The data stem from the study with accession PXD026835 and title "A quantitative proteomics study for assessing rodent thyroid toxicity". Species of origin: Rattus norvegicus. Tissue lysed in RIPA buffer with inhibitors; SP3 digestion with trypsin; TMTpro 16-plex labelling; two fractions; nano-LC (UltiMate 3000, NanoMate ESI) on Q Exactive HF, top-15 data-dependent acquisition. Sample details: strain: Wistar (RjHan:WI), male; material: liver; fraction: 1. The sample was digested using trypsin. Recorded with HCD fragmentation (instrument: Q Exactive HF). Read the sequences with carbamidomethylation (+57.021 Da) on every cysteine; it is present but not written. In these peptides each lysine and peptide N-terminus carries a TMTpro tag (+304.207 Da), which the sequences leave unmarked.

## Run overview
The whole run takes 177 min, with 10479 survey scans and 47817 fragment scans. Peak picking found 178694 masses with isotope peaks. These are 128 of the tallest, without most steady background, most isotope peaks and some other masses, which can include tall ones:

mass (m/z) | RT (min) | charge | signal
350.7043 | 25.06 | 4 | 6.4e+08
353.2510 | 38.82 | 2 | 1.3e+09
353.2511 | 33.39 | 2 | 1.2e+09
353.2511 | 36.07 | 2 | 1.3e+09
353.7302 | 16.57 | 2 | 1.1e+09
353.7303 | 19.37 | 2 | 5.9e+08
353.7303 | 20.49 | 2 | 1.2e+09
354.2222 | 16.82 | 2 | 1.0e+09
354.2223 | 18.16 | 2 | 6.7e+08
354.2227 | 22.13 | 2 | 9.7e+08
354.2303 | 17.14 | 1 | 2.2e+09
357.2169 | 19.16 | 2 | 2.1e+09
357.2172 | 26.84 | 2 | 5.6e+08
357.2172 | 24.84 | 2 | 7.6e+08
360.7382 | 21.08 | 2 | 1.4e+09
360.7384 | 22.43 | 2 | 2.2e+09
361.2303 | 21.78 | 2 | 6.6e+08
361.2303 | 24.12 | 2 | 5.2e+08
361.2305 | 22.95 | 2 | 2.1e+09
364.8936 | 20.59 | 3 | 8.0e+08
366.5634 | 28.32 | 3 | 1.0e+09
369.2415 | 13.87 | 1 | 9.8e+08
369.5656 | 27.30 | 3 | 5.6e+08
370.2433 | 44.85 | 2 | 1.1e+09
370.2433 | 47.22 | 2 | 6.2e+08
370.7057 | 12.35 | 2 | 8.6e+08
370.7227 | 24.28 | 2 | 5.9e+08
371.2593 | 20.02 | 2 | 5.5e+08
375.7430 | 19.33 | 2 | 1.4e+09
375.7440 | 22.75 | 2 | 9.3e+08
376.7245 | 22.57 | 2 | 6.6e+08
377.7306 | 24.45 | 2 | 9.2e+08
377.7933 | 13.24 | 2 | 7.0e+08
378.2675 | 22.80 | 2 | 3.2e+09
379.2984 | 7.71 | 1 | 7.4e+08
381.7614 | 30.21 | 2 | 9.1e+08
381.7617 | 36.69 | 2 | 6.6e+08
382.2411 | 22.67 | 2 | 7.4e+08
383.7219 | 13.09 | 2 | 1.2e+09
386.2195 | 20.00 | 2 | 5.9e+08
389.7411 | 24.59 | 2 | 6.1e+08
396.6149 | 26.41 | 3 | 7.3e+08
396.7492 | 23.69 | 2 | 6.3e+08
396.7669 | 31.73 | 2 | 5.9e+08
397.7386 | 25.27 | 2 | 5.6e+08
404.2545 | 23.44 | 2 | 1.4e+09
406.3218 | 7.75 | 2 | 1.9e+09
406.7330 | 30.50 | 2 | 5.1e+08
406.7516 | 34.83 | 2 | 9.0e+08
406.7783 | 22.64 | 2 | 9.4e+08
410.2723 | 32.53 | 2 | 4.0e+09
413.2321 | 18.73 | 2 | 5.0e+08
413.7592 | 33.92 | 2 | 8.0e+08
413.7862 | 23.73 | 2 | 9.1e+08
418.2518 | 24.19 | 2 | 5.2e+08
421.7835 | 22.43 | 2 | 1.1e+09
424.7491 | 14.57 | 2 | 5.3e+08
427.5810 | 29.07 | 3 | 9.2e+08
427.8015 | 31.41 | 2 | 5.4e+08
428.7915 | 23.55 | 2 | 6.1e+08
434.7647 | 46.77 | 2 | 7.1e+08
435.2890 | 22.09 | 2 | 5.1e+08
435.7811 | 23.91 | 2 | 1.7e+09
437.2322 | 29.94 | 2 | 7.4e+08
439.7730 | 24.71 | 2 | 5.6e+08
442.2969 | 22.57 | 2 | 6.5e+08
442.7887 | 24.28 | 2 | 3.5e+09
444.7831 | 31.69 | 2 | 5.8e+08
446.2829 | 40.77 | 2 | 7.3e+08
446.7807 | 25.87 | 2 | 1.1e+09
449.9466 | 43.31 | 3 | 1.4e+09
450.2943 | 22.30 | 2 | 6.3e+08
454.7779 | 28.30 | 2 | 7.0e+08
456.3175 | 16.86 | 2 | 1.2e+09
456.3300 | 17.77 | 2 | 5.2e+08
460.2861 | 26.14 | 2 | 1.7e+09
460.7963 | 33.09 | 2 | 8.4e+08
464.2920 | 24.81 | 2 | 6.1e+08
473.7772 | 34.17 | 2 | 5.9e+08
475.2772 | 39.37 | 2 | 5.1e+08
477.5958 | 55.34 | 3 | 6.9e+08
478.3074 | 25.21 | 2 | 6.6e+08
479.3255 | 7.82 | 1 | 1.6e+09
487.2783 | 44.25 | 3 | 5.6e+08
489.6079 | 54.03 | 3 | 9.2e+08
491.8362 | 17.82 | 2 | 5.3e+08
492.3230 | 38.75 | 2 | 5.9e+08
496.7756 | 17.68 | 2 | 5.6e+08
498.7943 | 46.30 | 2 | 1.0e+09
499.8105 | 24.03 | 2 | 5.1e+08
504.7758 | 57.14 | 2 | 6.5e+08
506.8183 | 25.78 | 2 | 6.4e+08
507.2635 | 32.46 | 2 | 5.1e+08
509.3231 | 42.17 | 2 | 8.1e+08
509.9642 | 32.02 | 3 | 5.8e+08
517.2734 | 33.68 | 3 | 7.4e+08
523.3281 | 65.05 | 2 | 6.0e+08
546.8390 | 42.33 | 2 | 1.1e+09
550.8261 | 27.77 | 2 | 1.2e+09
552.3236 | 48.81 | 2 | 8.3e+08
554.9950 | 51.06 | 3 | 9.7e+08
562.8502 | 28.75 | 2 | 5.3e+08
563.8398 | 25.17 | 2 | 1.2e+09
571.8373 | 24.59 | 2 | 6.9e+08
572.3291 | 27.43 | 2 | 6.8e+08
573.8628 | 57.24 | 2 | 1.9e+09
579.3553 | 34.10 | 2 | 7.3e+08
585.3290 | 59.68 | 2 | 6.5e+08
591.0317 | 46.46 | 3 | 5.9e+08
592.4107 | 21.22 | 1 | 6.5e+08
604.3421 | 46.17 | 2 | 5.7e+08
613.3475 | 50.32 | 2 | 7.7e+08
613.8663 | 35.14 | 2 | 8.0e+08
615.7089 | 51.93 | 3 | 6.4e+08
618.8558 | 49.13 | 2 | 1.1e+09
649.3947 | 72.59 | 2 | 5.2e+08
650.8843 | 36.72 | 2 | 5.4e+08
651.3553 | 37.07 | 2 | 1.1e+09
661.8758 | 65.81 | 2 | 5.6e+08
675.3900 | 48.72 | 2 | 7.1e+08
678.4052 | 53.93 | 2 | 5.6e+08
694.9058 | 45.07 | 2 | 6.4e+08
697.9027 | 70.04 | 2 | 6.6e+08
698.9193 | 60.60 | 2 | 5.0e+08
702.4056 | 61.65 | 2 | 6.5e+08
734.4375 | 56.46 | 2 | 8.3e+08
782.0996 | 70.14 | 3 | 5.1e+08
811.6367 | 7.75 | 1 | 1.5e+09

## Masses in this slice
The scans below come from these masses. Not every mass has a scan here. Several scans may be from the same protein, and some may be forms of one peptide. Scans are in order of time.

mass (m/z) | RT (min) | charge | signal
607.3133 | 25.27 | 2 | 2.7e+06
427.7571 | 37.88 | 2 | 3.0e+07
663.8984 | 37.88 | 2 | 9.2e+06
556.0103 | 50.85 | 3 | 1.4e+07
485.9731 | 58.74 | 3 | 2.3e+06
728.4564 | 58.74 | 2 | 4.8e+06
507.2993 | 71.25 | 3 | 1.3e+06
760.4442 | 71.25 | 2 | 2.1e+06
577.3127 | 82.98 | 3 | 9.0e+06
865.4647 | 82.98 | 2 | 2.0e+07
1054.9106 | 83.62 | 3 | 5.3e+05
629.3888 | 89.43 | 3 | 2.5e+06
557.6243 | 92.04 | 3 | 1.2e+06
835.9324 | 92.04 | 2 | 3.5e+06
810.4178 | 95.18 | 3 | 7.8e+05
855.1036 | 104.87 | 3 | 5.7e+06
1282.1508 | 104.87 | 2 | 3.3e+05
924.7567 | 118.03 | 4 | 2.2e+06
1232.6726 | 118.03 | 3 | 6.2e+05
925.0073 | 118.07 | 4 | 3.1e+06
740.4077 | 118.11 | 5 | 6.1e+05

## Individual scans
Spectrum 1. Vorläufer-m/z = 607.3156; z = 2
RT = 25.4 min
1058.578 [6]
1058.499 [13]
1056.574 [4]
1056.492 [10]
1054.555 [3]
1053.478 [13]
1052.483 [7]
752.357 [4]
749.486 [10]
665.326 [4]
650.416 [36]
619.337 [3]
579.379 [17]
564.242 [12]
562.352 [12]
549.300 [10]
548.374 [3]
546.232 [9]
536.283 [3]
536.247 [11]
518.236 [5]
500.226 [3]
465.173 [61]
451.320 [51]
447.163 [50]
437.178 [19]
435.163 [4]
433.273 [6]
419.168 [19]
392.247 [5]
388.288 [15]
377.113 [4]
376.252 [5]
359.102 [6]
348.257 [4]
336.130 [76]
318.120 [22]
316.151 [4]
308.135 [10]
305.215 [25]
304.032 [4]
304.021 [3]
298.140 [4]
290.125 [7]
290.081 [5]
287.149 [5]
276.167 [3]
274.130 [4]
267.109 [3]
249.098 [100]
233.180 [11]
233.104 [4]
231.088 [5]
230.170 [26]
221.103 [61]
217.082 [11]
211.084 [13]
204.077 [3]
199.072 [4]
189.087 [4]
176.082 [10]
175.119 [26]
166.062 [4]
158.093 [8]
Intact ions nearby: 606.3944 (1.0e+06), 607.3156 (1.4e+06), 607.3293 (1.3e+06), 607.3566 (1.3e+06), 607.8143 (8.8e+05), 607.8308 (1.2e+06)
Fragment annotation: 175.119: y1, 276.167: y2, 549.300: y5, 376.252: b1, 536.283: b2, 665.326: b3, 752.357: b4, 158.093: y1-NH3, 348.257: a1, 305.215: whole tag
Potential peptides:
  ACESVSTR (high)

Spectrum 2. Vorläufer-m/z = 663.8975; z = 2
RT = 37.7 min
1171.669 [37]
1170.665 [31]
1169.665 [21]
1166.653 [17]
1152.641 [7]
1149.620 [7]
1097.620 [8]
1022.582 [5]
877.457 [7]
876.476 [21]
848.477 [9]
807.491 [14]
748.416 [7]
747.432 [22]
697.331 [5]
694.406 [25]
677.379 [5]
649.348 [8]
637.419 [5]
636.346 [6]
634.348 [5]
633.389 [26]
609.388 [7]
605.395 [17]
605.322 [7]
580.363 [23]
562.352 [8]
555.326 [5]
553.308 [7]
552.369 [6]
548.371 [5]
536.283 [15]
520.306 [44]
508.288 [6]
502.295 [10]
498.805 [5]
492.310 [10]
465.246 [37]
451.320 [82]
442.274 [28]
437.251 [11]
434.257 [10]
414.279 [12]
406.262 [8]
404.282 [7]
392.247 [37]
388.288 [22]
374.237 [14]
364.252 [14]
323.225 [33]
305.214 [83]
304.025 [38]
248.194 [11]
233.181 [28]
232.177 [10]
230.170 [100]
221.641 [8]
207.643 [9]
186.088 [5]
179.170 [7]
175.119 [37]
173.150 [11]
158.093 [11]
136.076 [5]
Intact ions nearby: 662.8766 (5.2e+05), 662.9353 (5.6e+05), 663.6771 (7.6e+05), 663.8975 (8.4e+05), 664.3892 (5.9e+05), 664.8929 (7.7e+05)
Fragment annotation: 451.320: y1, 580.363: y2, 392.247: b1, 634.348: b4, 747.432: b5, 876.476: b6, 562.352: y2-H2O, 364.252: a1, 848.477: a6, 305.214: whole tag
Potential peptides:
  SNGAIQ(+0.98)K (high)

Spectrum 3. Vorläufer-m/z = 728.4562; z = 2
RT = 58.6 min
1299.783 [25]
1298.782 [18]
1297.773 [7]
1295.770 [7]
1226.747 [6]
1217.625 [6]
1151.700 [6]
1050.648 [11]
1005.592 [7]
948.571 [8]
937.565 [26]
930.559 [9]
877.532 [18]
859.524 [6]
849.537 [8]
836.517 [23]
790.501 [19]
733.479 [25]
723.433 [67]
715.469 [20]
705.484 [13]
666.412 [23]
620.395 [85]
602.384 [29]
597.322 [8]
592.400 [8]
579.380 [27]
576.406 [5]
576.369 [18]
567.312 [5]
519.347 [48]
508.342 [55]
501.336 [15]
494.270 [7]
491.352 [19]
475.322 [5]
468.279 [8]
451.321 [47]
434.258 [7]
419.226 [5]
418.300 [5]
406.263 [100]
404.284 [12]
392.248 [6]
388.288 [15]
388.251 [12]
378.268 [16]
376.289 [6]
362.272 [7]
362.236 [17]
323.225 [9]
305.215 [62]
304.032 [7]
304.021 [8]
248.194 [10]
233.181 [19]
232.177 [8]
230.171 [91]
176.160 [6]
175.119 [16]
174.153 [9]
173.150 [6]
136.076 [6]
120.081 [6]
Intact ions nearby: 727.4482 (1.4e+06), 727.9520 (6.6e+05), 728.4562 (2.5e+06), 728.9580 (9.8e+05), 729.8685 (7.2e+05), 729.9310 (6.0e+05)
Fragment annotation: 451.321: y1, 508.342: y2, 579.380: y3, 666.412: y4, 723.433: y5, 836.517: y6, 937.565: y7, 1050.648: y8, 406.263: b1, 519.347: b2, 620.395: b3, 733.479: b4, 790.501: b5, 877.532: b6, 948.571: b7, 1005.592: b8, 501.336: b2-H2O, 602.384: b3-H2O, 715.469: b4-H2O, 859.524: b6-H2O, 930.559: b7-H2O, 378.268: a1, 491.352: a2, 592.400: a3, 705.484: a4, 849.537: a6, 305.215: whole tag
Potential peptides:
  TLTIGSAGK (low)
  TITIGSAGK (low)
The I/L forms fit the peaks equally well.

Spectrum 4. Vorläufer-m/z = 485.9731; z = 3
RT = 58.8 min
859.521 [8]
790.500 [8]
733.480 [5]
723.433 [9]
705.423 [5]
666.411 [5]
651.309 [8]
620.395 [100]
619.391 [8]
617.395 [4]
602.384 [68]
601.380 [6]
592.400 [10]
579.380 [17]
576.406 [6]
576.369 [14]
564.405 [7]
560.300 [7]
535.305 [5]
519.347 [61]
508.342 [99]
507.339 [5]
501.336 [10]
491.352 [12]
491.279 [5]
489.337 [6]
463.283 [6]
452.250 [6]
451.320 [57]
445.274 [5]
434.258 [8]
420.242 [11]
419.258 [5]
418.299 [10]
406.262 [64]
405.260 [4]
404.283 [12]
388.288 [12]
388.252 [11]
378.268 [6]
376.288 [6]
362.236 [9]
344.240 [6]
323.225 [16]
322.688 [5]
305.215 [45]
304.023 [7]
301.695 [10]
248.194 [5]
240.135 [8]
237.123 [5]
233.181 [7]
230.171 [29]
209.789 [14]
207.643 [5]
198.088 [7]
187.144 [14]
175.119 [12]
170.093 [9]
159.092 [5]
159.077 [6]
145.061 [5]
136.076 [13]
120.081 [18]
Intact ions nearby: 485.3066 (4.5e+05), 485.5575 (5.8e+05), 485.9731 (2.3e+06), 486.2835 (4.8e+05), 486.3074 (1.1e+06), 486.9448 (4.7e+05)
Fragment annotation: 451.320: y1, 508.342: y2, 579.380: y3, 666.411: y4, 723.433: y5, 406.262: b1, 519.347: b2, 620.395: b3, 733.480: b4, 790.500: b5, 705.423: y5-H2O, 501.336: b2-H2O, 602.384: b3-H2O, 859.521: b6-H2O, 378.268: a1, 491.352: a2, 592.400: a3, 145.061: internal GS, 159.077: internal SA, 305.215: whole tag
Potential peptides:
  TLTIGSAGK (low)
  TITIGSAGK (low)
The I/L forms fit the peaks equally well.

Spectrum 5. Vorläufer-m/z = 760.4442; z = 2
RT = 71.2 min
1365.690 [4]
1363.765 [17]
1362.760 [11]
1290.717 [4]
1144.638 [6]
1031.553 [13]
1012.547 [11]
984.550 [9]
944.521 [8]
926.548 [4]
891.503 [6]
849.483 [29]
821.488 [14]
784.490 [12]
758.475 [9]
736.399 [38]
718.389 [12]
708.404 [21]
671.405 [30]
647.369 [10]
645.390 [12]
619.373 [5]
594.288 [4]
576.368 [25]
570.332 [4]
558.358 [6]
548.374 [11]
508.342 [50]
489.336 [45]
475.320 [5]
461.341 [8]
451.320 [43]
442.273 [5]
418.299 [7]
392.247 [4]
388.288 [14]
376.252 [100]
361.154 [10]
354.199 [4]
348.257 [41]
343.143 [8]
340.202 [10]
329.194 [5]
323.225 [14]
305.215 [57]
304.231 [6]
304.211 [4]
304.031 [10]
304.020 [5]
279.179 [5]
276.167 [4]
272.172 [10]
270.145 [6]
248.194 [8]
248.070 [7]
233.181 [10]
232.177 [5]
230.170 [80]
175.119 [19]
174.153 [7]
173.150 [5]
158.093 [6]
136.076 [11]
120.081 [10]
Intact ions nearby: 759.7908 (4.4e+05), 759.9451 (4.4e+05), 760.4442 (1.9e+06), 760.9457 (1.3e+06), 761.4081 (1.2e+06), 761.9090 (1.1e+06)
Fragment annotation: 451.320: y1, 508.342: y2, 671.405: y3, 784.490: y4, 944.521: y5, 1031.553: y6, 1144.638: y7, 376.252: b1, 489.336: b2, 576.368: b3, 736.399: b4, 849.483: b5, 1012.547: b6, 558.358: b3-H2O, 718.389: b4-H2O, 348.257: a1, 461.341: a2, 548.374: a3, 708.404: a4, 821.488: a5, 984.550: a6, 248.070: internal SC, 343.143: internal LSC-H2O, 361.154: internal LSC, 136.076: immonium Y, 305.215: whole tag
Potential peptides:
  ALSCLYGK (very high)

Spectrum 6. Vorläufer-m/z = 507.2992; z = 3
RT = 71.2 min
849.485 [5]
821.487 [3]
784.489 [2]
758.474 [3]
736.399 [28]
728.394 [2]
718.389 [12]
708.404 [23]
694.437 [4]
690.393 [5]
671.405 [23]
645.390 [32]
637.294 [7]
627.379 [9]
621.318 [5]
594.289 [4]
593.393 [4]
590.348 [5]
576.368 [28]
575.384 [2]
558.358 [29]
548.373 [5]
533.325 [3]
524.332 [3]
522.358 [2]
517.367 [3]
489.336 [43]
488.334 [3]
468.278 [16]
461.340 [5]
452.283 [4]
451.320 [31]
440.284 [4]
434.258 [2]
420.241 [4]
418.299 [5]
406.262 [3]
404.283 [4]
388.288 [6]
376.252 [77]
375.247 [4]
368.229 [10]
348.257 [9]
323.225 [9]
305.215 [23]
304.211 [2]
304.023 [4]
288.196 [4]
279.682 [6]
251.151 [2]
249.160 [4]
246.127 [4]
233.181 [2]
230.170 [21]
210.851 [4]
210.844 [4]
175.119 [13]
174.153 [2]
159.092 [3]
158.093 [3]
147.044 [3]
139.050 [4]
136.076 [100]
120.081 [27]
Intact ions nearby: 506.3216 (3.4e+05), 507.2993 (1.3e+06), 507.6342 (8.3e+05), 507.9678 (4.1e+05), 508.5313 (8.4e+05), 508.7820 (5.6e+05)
Same neutral mass as scan 5, in a different charge state and at about the same time. The peaks in common include that scan's b1, b2, b3, b4, b5, y1, y3 and y4.
Fragment annotation: 451.320: y1, 671.405: y3, 784.489: y4, 376.252: b1, 489.336: b2, 576.368: b3, 736.399: b4, 849.485: b5, 558.358: b3-H2O, 718.389: b4-H2O, 348.257: a1, 461.340: a2, 548.373: a3, 708.404: a4, 821.487: a5, 136.076: immonium Y, 305.215: whole tag
Potential peptides:
  ALSCLYGK (very high)

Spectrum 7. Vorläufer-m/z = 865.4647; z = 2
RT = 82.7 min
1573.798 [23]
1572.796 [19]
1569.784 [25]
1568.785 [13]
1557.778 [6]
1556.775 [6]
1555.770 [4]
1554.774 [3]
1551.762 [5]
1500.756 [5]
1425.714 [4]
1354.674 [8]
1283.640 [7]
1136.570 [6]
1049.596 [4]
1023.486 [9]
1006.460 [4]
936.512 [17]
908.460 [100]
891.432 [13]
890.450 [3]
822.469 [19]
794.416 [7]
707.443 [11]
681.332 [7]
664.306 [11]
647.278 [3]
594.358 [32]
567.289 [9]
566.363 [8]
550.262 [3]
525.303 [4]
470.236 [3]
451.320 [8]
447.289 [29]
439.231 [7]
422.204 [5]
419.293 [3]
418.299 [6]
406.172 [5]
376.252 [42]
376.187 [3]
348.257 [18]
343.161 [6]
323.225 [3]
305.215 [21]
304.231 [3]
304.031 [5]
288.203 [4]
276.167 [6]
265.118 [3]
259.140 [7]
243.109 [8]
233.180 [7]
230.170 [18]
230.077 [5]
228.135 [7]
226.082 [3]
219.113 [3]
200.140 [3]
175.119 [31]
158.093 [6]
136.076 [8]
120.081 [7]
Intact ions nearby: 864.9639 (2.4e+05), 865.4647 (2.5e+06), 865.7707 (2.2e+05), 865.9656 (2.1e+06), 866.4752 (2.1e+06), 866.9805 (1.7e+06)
Fragment annotation: 175.119: y1, 276.167: y2, 439.231: y3, 567.289: y4, 681.332: y5, 794.416: y6, 908.460: y7, 1023.486: y8, 1136.570: y9, 1283.640: y10, 1354.674: y11, 376.252: b1, 447.289: b2, 594.358: b3, 707.443: b4, 822.469: b5, 936.512: b6, 1049.596: b7, 158.093: y1-NH3, 259.140: y2-NH3, 422.204: y3-NH3, 550.262: y4-NH3, 664.306: y5-NH3, 890.450: y7-H2O, 891.432: y7-NH3, 1006.460: y8-NH3, 348.257: a1, 419.293: a2, 566.363: a3, 200.140: internal NL-CO, 219.113: internal AF, 228.135: internal NL, 230.077: internal DN, 243.109: internal NQ, 265.118: internal YT, 343.161: internal IDN, 376.187: internal FID, 406.172: internal NQY, 470.236: internal NLNQ, 120.081: immonium F, 136.076: immonium Y, 305.215: whole tag
Potential peptides:
  AAFIDNLNQYTR (very high)

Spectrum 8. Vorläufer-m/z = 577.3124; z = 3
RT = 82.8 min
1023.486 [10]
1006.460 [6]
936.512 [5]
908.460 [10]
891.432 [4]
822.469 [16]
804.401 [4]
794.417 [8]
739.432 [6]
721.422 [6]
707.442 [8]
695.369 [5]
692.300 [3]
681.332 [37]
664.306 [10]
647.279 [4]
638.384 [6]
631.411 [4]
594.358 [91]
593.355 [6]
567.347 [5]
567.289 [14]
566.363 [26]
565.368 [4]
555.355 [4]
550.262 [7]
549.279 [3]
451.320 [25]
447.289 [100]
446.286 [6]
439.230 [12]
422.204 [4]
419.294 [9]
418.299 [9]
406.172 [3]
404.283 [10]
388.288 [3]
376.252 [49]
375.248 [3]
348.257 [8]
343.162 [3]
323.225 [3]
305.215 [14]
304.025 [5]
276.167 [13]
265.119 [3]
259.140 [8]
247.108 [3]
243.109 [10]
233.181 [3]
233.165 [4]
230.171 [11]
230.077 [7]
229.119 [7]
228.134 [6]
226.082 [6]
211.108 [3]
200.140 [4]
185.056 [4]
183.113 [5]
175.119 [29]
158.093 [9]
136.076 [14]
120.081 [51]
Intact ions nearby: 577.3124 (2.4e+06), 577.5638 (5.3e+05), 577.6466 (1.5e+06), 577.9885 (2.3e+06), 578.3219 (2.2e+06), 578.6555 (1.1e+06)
Same neutral mass as scan 7, in a different charge state and at about the same time. Recurring here: scan 7's y1, y2, y3, y4, y5, y6, y7 and y8.
Fragment annotation: 175.119: y1, 276.167: y2, 439.230: y3, 567.289: y4, 681.332: y5, 794.417: y6, 908.460: y7, 1023.486: y8, 376.252: b1, 447.289: b2, 594.358: b3, 707.442: b4, 822.469: b5, 936.512: b6, 158.093: y1-NH3, 259.140: y2-NH3, 422.204: y3-NH3, 549.279: y4-H2O, 550.262: y4-NH3, 664.306: y5-NH3, 891.432: y7-NH3, 1006.460: y8-NH3, 348.257: a1, 419.294: a2, 566.363: a3, 200.140: internal NL-CO, 228.134: internal NL, 229.119: internal ID, 230.077: internal DN, 243.109: internal NQ, 247.108: internal YT-H2O, 265.119: internal YT, 343.162: internal IDN, 406.172: internal NQY, 120.081: immonium F, 136.076: immonium Y, 305.215: whole tag
Potential peptides:
  AAFIDNLNQYTR (very high)

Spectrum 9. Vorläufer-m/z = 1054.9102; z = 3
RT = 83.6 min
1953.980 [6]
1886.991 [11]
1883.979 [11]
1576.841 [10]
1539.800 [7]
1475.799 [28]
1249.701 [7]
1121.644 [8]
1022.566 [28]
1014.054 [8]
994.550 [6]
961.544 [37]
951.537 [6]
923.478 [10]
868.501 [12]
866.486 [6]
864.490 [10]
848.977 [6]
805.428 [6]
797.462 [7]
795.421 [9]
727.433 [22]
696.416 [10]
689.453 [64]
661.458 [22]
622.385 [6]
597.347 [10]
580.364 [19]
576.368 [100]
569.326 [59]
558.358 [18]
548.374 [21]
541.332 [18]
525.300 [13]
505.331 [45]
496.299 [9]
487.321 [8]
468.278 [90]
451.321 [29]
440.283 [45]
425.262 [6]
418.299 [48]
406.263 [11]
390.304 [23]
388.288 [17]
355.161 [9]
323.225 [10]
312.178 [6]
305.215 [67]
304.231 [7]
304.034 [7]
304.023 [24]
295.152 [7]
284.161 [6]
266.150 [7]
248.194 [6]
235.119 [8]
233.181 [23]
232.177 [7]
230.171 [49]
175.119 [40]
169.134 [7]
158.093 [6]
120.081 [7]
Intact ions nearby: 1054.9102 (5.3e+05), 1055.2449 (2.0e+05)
Fragment annotation: 451.321: y1, 580.364: y2, 727.433: y3, 864.490: y4, 961.544: y5, 848.977: y9^2, 418.299: b1, 505.331: b2, 576.368: b3, 689.453: b4, 487.321: b2-H2O, 558.358: b3-H2O, 390.304: a1, 548.374: a3, 661.458: a4, 266.150: internal PVS-H2O, 284.161: internal PVS, 120.081: immonium F, 305.215: whole tag
Potential peptides:
  LSAIPVSAFCDSESKPHFEK selected as M+1 (very high)

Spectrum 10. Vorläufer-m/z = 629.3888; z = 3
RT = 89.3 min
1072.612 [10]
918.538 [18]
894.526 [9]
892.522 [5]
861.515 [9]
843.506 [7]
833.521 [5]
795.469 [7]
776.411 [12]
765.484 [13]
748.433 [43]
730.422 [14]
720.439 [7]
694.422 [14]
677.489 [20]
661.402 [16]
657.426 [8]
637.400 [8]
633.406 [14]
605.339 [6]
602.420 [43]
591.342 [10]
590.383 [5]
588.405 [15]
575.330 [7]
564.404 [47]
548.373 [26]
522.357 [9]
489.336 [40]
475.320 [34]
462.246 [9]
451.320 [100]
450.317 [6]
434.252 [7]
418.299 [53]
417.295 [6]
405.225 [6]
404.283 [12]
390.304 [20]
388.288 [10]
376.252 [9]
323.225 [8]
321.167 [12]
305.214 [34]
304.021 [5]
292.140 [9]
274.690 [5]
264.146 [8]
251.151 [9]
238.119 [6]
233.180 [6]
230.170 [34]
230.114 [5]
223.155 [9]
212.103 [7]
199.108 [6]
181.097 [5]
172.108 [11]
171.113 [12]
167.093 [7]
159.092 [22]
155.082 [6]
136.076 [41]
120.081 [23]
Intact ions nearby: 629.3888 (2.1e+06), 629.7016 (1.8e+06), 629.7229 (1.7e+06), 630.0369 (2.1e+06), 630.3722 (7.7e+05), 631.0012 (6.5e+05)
Fragment annotation: 451.320: y1, 564.404: y2, 677.489: y3, 418.299: b1, 475.320: b2, 661.402: b3, 748.433: b4, 861.515: b5, 918.538: b6, 1072.612: b8, 605.339: b9^2, 730.422: b4-H2O, 843.506: b5-H2O, 390.304: a1, 633.406: a3, 720.439: a4, 833.521: a5, 155.082: internal GP, 171.113: internal IG, 212.103: internal GPG, 223.155: internal HL-CO, 251.151: internal HL, 292.140: internal PGH, 405.225: internal PGHL, 159.092: immonium W, 305.214: whole tag
Potential peptides:
  LGWSIGPGHLIK (very high)
Further peaks fit a co-eluting peptide: IALYETPTGWK, charge 3, m/z 629.70; its peaks: 489.336: b2, 602.420: b3, 637.400: y2, 694.422: y3, 765.484: b4, 795.469: y4, 892.522: y5, 894.526: b5

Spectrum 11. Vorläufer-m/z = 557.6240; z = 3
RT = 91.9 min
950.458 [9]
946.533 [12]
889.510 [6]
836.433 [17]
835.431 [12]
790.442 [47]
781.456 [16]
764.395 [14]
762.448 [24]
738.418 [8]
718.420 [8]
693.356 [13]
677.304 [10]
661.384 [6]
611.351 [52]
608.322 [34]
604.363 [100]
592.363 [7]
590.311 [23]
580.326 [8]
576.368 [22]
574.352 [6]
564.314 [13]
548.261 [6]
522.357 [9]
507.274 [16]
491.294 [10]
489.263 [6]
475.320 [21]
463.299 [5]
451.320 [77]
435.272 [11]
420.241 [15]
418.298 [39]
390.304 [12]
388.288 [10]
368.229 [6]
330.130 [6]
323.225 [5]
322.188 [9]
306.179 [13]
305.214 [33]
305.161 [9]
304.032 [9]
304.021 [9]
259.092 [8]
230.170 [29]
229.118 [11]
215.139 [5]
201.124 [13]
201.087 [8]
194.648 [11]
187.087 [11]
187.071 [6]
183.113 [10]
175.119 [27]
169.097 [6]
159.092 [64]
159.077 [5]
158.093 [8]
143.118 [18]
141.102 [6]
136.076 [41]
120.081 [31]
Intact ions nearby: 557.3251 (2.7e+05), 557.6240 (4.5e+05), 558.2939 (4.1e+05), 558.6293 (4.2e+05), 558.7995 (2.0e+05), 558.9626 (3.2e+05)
Fragment annotation: 175.119: y1, 322.188: y2, 435.272: y3, 564.314: y4, 693.356: y5, 764.395: y6, 835.431: y7, 950.458: y8, 420.241: b1, 507.274: b2, 608.322: b3, 836.433: b5, 158.093: y1-NH3, 305.161: y2-NH3, 489.263: b2-H2O, 590.311: b3-H2O, 580.326: a3, 330.130: internal AEE, 120.081: immonium F, 305.214: whole tag
Potential peptides:
  DSTLDAAEEIFR (very high)
Further peaks fit a co-eluting peptide: LGEWVGLCK, charge 3, m/z 557.33; its peaks: 451.320: y1, 475.320: b2, 604.363: b3, 611.351: y2, 781.456: y4, 790.442: b4, 889.510: b5, 946.533: b6

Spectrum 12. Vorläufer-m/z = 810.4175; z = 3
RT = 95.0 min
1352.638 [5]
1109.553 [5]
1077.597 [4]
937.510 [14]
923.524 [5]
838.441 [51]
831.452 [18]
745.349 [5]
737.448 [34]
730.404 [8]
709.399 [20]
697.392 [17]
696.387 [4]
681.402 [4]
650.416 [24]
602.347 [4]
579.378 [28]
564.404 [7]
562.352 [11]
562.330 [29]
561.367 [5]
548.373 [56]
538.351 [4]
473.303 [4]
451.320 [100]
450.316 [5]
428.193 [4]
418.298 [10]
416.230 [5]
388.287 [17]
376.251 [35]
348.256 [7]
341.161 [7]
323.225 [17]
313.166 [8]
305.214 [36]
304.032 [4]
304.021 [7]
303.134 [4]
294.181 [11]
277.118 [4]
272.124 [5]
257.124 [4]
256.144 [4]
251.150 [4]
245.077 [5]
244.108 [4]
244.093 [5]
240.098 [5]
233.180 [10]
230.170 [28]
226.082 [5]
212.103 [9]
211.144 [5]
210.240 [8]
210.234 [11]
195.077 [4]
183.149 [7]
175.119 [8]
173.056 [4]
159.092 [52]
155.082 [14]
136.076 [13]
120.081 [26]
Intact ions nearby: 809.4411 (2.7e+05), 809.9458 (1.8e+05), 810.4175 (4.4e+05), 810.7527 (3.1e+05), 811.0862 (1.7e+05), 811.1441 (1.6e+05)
Fragment annotation: 451.320: y1, 579.378: y2, 650.416: y3, 737.448: y4, 923.524: y5, 1077.597: y7, 376.251: b1, 562.330: b2, 709.399: b3, 838.441: b4, 937.510: b5, 1109.553: b7, 1352.638: b9, 561.367: y2-H2O, 562.352: y2-NH3, 348.256: a1, 681.402: a3, 155.082: internal PG, 173.056: internal GD, 212.103: internal NP, 226.082: internal EN-H2O, 244.093: internal EN, 244.108: internal GW, 245.077: internal DE, 272.124: internal VGD, 277.118: internal FE, 341.161: internal PGW, 428.193: internal PGWS, 120.081: immonium F, 159.092: immonium W, 305.214: whole tag
Potential peptides:
  AWFEVGDENPGWSAQK (very high)

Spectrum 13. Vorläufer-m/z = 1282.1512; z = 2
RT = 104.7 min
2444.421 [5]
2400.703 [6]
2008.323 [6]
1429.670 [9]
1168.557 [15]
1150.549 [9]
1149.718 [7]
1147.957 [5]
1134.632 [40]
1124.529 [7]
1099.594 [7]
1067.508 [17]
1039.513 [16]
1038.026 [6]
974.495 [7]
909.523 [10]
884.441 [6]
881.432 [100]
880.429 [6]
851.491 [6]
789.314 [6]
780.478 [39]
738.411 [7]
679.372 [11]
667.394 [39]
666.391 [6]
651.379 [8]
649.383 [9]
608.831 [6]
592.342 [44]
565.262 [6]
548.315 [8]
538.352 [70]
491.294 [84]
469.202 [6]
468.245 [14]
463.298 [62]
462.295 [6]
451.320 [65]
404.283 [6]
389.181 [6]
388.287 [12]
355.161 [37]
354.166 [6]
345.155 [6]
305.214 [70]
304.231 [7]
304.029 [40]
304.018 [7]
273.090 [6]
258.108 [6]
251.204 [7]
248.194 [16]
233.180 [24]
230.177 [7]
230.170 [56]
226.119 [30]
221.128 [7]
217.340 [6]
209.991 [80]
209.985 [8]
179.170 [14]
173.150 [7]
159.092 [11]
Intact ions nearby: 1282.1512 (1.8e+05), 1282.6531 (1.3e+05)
Fragment annotation: 451.320: y1, 538.352: y2, 667.394: y3, 780.478: y4, 909.523: y5, 1134.632: y7, 491.294: b1, 592.342: b2, 679.372: b3, 881.432: b5, 1067.508: b6, 1168.557: b7, 1429.670: b9, 649.383: y3-H2O, 1150.549: b7-H2O, 463.298: a1, 651.379: a3, 1039.513: a6, 226.119: internal PQ, 258.108: internal QE, 355.161: internal PQE, 468.245: internal PQEL, 469.202: internal NPQE, 159.092: immonium W, 305.214: whole tag
Potential peptides:
  WTSSDWTFNPQELESK (very high)

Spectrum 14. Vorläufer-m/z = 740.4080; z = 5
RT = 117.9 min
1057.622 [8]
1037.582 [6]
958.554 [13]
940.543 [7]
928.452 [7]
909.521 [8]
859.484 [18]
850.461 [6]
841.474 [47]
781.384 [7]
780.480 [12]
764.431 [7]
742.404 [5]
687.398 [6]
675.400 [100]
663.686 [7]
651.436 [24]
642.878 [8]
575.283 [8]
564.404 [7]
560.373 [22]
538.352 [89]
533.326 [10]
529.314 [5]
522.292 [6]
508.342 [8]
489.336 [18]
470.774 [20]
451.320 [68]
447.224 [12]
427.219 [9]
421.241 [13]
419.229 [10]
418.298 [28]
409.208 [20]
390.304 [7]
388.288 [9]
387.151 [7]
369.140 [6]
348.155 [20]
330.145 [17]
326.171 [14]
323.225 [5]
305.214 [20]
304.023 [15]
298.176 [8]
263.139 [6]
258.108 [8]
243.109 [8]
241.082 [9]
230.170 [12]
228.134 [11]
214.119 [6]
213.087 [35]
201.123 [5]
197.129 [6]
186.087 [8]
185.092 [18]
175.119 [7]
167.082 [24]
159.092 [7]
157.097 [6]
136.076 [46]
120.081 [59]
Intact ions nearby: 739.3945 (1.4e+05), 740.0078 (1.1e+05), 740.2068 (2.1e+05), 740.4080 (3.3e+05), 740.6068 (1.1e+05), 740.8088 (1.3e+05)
Fragment annotation: 451.320: y1, 538.352: y2, 651.436: y3, 780.480: y4, 909.521: y5, 1037.582: y6, 742.404: y10^2, 418.298: b1, 489.336: b2, 560.373: b3, 675.400: b4, 859.484: b6, 958.554: b7, 1057.622: b8, 841.474: b6-H2O, 940.543: b7-H2O, 390.304: a1, 157.097: internal PS-CO, 167.082: internal PS-H2O, 185.092: internal PS, 186.087: internal GQ, 201.123: internal LS, 213.087: internal DP, 214.119: internal VN, 228.134: internal NL, 243.109: internal GQG, 258.108: internal QE, 263.139: internal YV, 298.176: internal LPS, 326.171: internal PDI, 330.145: internal PSY-H2O, 348.155: internal PSY, 369.140: internal QEE-H2O, 387.151: internal QEE, 427.219: internal PDIT, 447.224: internal PSYV, 575.283: internal PSYVQ, 120.081: immonium F, 136.076: immonium Y, 305.214: whole tag
Potential peptides:
  LAADPSVVNLGQGFPDITLPSYVQEELSK selected as M+2 (very high)

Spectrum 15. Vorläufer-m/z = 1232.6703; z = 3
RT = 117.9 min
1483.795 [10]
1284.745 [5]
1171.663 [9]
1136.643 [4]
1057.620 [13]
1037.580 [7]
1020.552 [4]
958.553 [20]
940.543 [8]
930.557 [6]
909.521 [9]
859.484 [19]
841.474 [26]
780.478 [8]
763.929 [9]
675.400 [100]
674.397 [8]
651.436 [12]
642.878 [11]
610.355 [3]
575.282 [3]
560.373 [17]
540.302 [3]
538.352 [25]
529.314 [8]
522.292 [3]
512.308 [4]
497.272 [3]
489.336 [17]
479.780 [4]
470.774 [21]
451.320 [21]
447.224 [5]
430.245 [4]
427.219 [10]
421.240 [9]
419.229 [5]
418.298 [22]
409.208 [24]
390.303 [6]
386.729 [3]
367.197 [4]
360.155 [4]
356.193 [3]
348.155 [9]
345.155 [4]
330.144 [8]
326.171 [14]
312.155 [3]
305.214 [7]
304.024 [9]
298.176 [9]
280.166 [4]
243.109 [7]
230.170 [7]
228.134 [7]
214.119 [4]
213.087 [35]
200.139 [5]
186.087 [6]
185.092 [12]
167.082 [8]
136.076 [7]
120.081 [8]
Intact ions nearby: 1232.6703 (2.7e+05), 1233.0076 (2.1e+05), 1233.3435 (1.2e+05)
Fragment annotation: 451.320: y1, 538.352: y2, 651.436: y3, 780.478: y4, 909.521: y5, 1037.580: y6, 1136.643: y7, 1483.795: y10, 418.298: b1, 489.336: b2, 560.373: b3, 675.400: b4, 859.484: b6, 958.553: b7, 1057.620: b8, 1171.663: b9, 1284.745: b10, 1020.552: y6-NH3, 841.474: b6-H2O, 940.543: b7-H2O, 390.303: a1, 930.557: a7, 167.082: internal PS-H2O, 185.092: internal PS, 186.087: internal GQ, 200.139: internal NL-CO, 213.087: internal DP, 214.119: internal VN, 228.134: internal NL, 243.109: internal GQG, 280.166: internal LPS-H2O, 298.176: internal LPS, 326.171: internal PDI, 330.144: internal PSY-H2O, 348.155: internal PSY, 356.193: internal LGQG, 360.155: internal FPD, 427.219: internal PDIT, 447.224: internal PSYV, 497.272: internal PSVVN, 540.302: internal PDITL, 575.282: internal PSYVQ, 610.355: internal PSVVNL, 120.081: immonium F, 136.076: immonium Y, 305.214: whole tag
Potential peptides:
  LAADPSVVNLGQGFPDITLPSYVQEELSK (very high)

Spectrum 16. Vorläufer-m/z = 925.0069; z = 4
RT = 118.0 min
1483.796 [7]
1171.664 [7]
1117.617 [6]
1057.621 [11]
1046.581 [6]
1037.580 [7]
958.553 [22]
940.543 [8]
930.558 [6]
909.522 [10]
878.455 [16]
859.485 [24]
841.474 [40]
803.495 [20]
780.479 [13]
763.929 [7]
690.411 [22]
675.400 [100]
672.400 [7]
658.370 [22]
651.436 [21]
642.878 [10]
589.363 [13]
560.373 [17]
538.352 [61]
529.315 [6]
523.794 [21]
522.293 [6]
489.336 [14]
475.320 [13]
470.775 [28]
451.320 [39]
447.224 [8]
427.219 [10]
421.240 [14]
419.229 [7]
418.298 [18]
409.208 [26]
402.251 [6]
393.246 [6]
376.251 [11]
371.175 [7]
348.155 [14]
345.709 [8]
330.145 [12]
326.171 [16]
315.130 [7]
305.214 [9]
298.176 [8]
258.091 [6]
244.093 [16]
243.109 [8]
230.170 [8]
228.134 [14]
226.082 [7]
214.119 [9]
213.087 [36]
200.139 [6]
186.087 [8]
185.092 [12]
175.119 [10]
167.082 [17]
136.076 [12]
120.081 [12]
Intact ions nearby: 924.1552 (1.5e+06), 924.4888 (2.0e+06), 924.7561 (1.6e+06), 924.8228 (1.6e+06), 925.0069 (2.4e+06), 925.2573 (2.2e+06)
Fragment annotation: 451.320: y1, 538.352: y2, 651.436: y3, 780.479: y4, 909.522: y5, 1037.580: y6, 1483.796: y10, 418.298: b1, 489.336: b2, 560.373: b3, 675.400: b4, 859.485: b6, 958.553: b7, 1057.621: b8, 1171.664: b9, 841.474: b6-H2O, 940.543: b7-H2O, 930.558: a7, 167.082: internal PS-H2O, 185.092: internal PS, 186.087: internal GQ, 200.139: internal NL-CO, 213.087: internal DP, 214.119: internal VN, 228.134: internal NL, 243.109: internal GQG, 298.176: internal LPS, 326.171: internal PDI, 330.145: internal PSY-H2O, 348.155: internal PSY, 427.219: internal PDIT, 447.224: internal PSYV, 120.081: immonium F, 136.076: immonium Y, 305.214: whole tag
Potential peptides:
  LAADPSVVNLGQGFPDITLPSYVQEELSK selected as M+1 (very high)

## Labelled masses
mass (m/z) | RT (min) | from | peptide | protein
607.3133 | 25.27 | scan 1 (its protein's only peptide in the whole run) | ACESVSTR | Gck (rests on one peptide)
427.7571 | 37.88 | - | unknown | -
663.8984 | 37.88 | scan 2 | SNGAIQ(+0.98)K | Uso1
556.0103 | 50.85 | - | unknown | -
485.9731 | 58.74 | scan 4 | TLTIGSAGK (I or L uncertain) | Kyat3 (or a close relative)
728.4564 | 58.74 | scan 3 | TLTIGSAGK (I or L uncertain) | Kyat3 (or a close relative)
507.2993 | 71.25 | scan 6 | ALSCLYGK | Kyat3
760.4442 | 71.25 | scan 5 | ALSCLYGK | Kyat3
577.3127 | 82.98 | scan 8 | AAFIDNLNQYTR | Kyat3
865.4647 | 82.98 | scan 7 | AAFIDNLNQYTR | Kyat3
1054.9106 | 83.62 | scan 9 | LSAIPVSAFCDSESKPHFEK selected as M+1 | Kyat3
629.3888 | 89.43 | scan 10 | LGWSIGPGHLIK | Kyat3
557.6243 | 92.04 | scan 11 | DSTLDAAEEIFR | Kyat3
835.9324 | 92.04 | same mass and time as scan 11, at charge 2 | DSTLDAAEEIFR | Kyat3
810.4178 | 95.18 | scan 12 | AWFEVGDENPGWSAQK | Uso1
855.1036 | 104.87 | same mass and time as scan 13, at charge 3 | WTSSDWTFNPQELESK | Kyat3
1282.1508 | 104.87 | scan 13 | WTSSDWTFNPQELESK | Kyat3
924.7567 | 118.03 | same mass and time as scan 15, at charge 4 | LAADPSVVNLGQGFPDITLPSYVQEELSK | Kyat3
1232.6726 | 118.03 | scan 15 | LAADPSVVNLGQGFPDITLPSYVQEELSK | Kyat3
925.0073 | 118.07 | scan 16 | LAADPSVVNLGQGFPDITLPSYVQEELSK selected as M+1 | Kyat3
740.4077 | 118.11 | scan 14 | LAADPSVVNLGQGFPDITLPSYVQEELSK selected as M+2 | Kyat3

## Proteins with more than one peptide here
- Scans 2 and 12: 2 peptides of General vesicular transport factor p115 (Uso1, P41542). These scans cover residues 196-202 and 261-276 of its 959 residues.
- Scans 3, 4, 5, 6, 7, 8, 9, 10, 11, 13, 14, 15 and 16: 8 peptides of Kynurenine--oxoglutarate transaminase 3 (Kyat3, Q58FK9). These scans cover residues 59-99, 109-116, 188-203, 272-280, 289-300, 407-426 and 436-447 of its 454 residues. 1 of the peptides could also come from a close relative.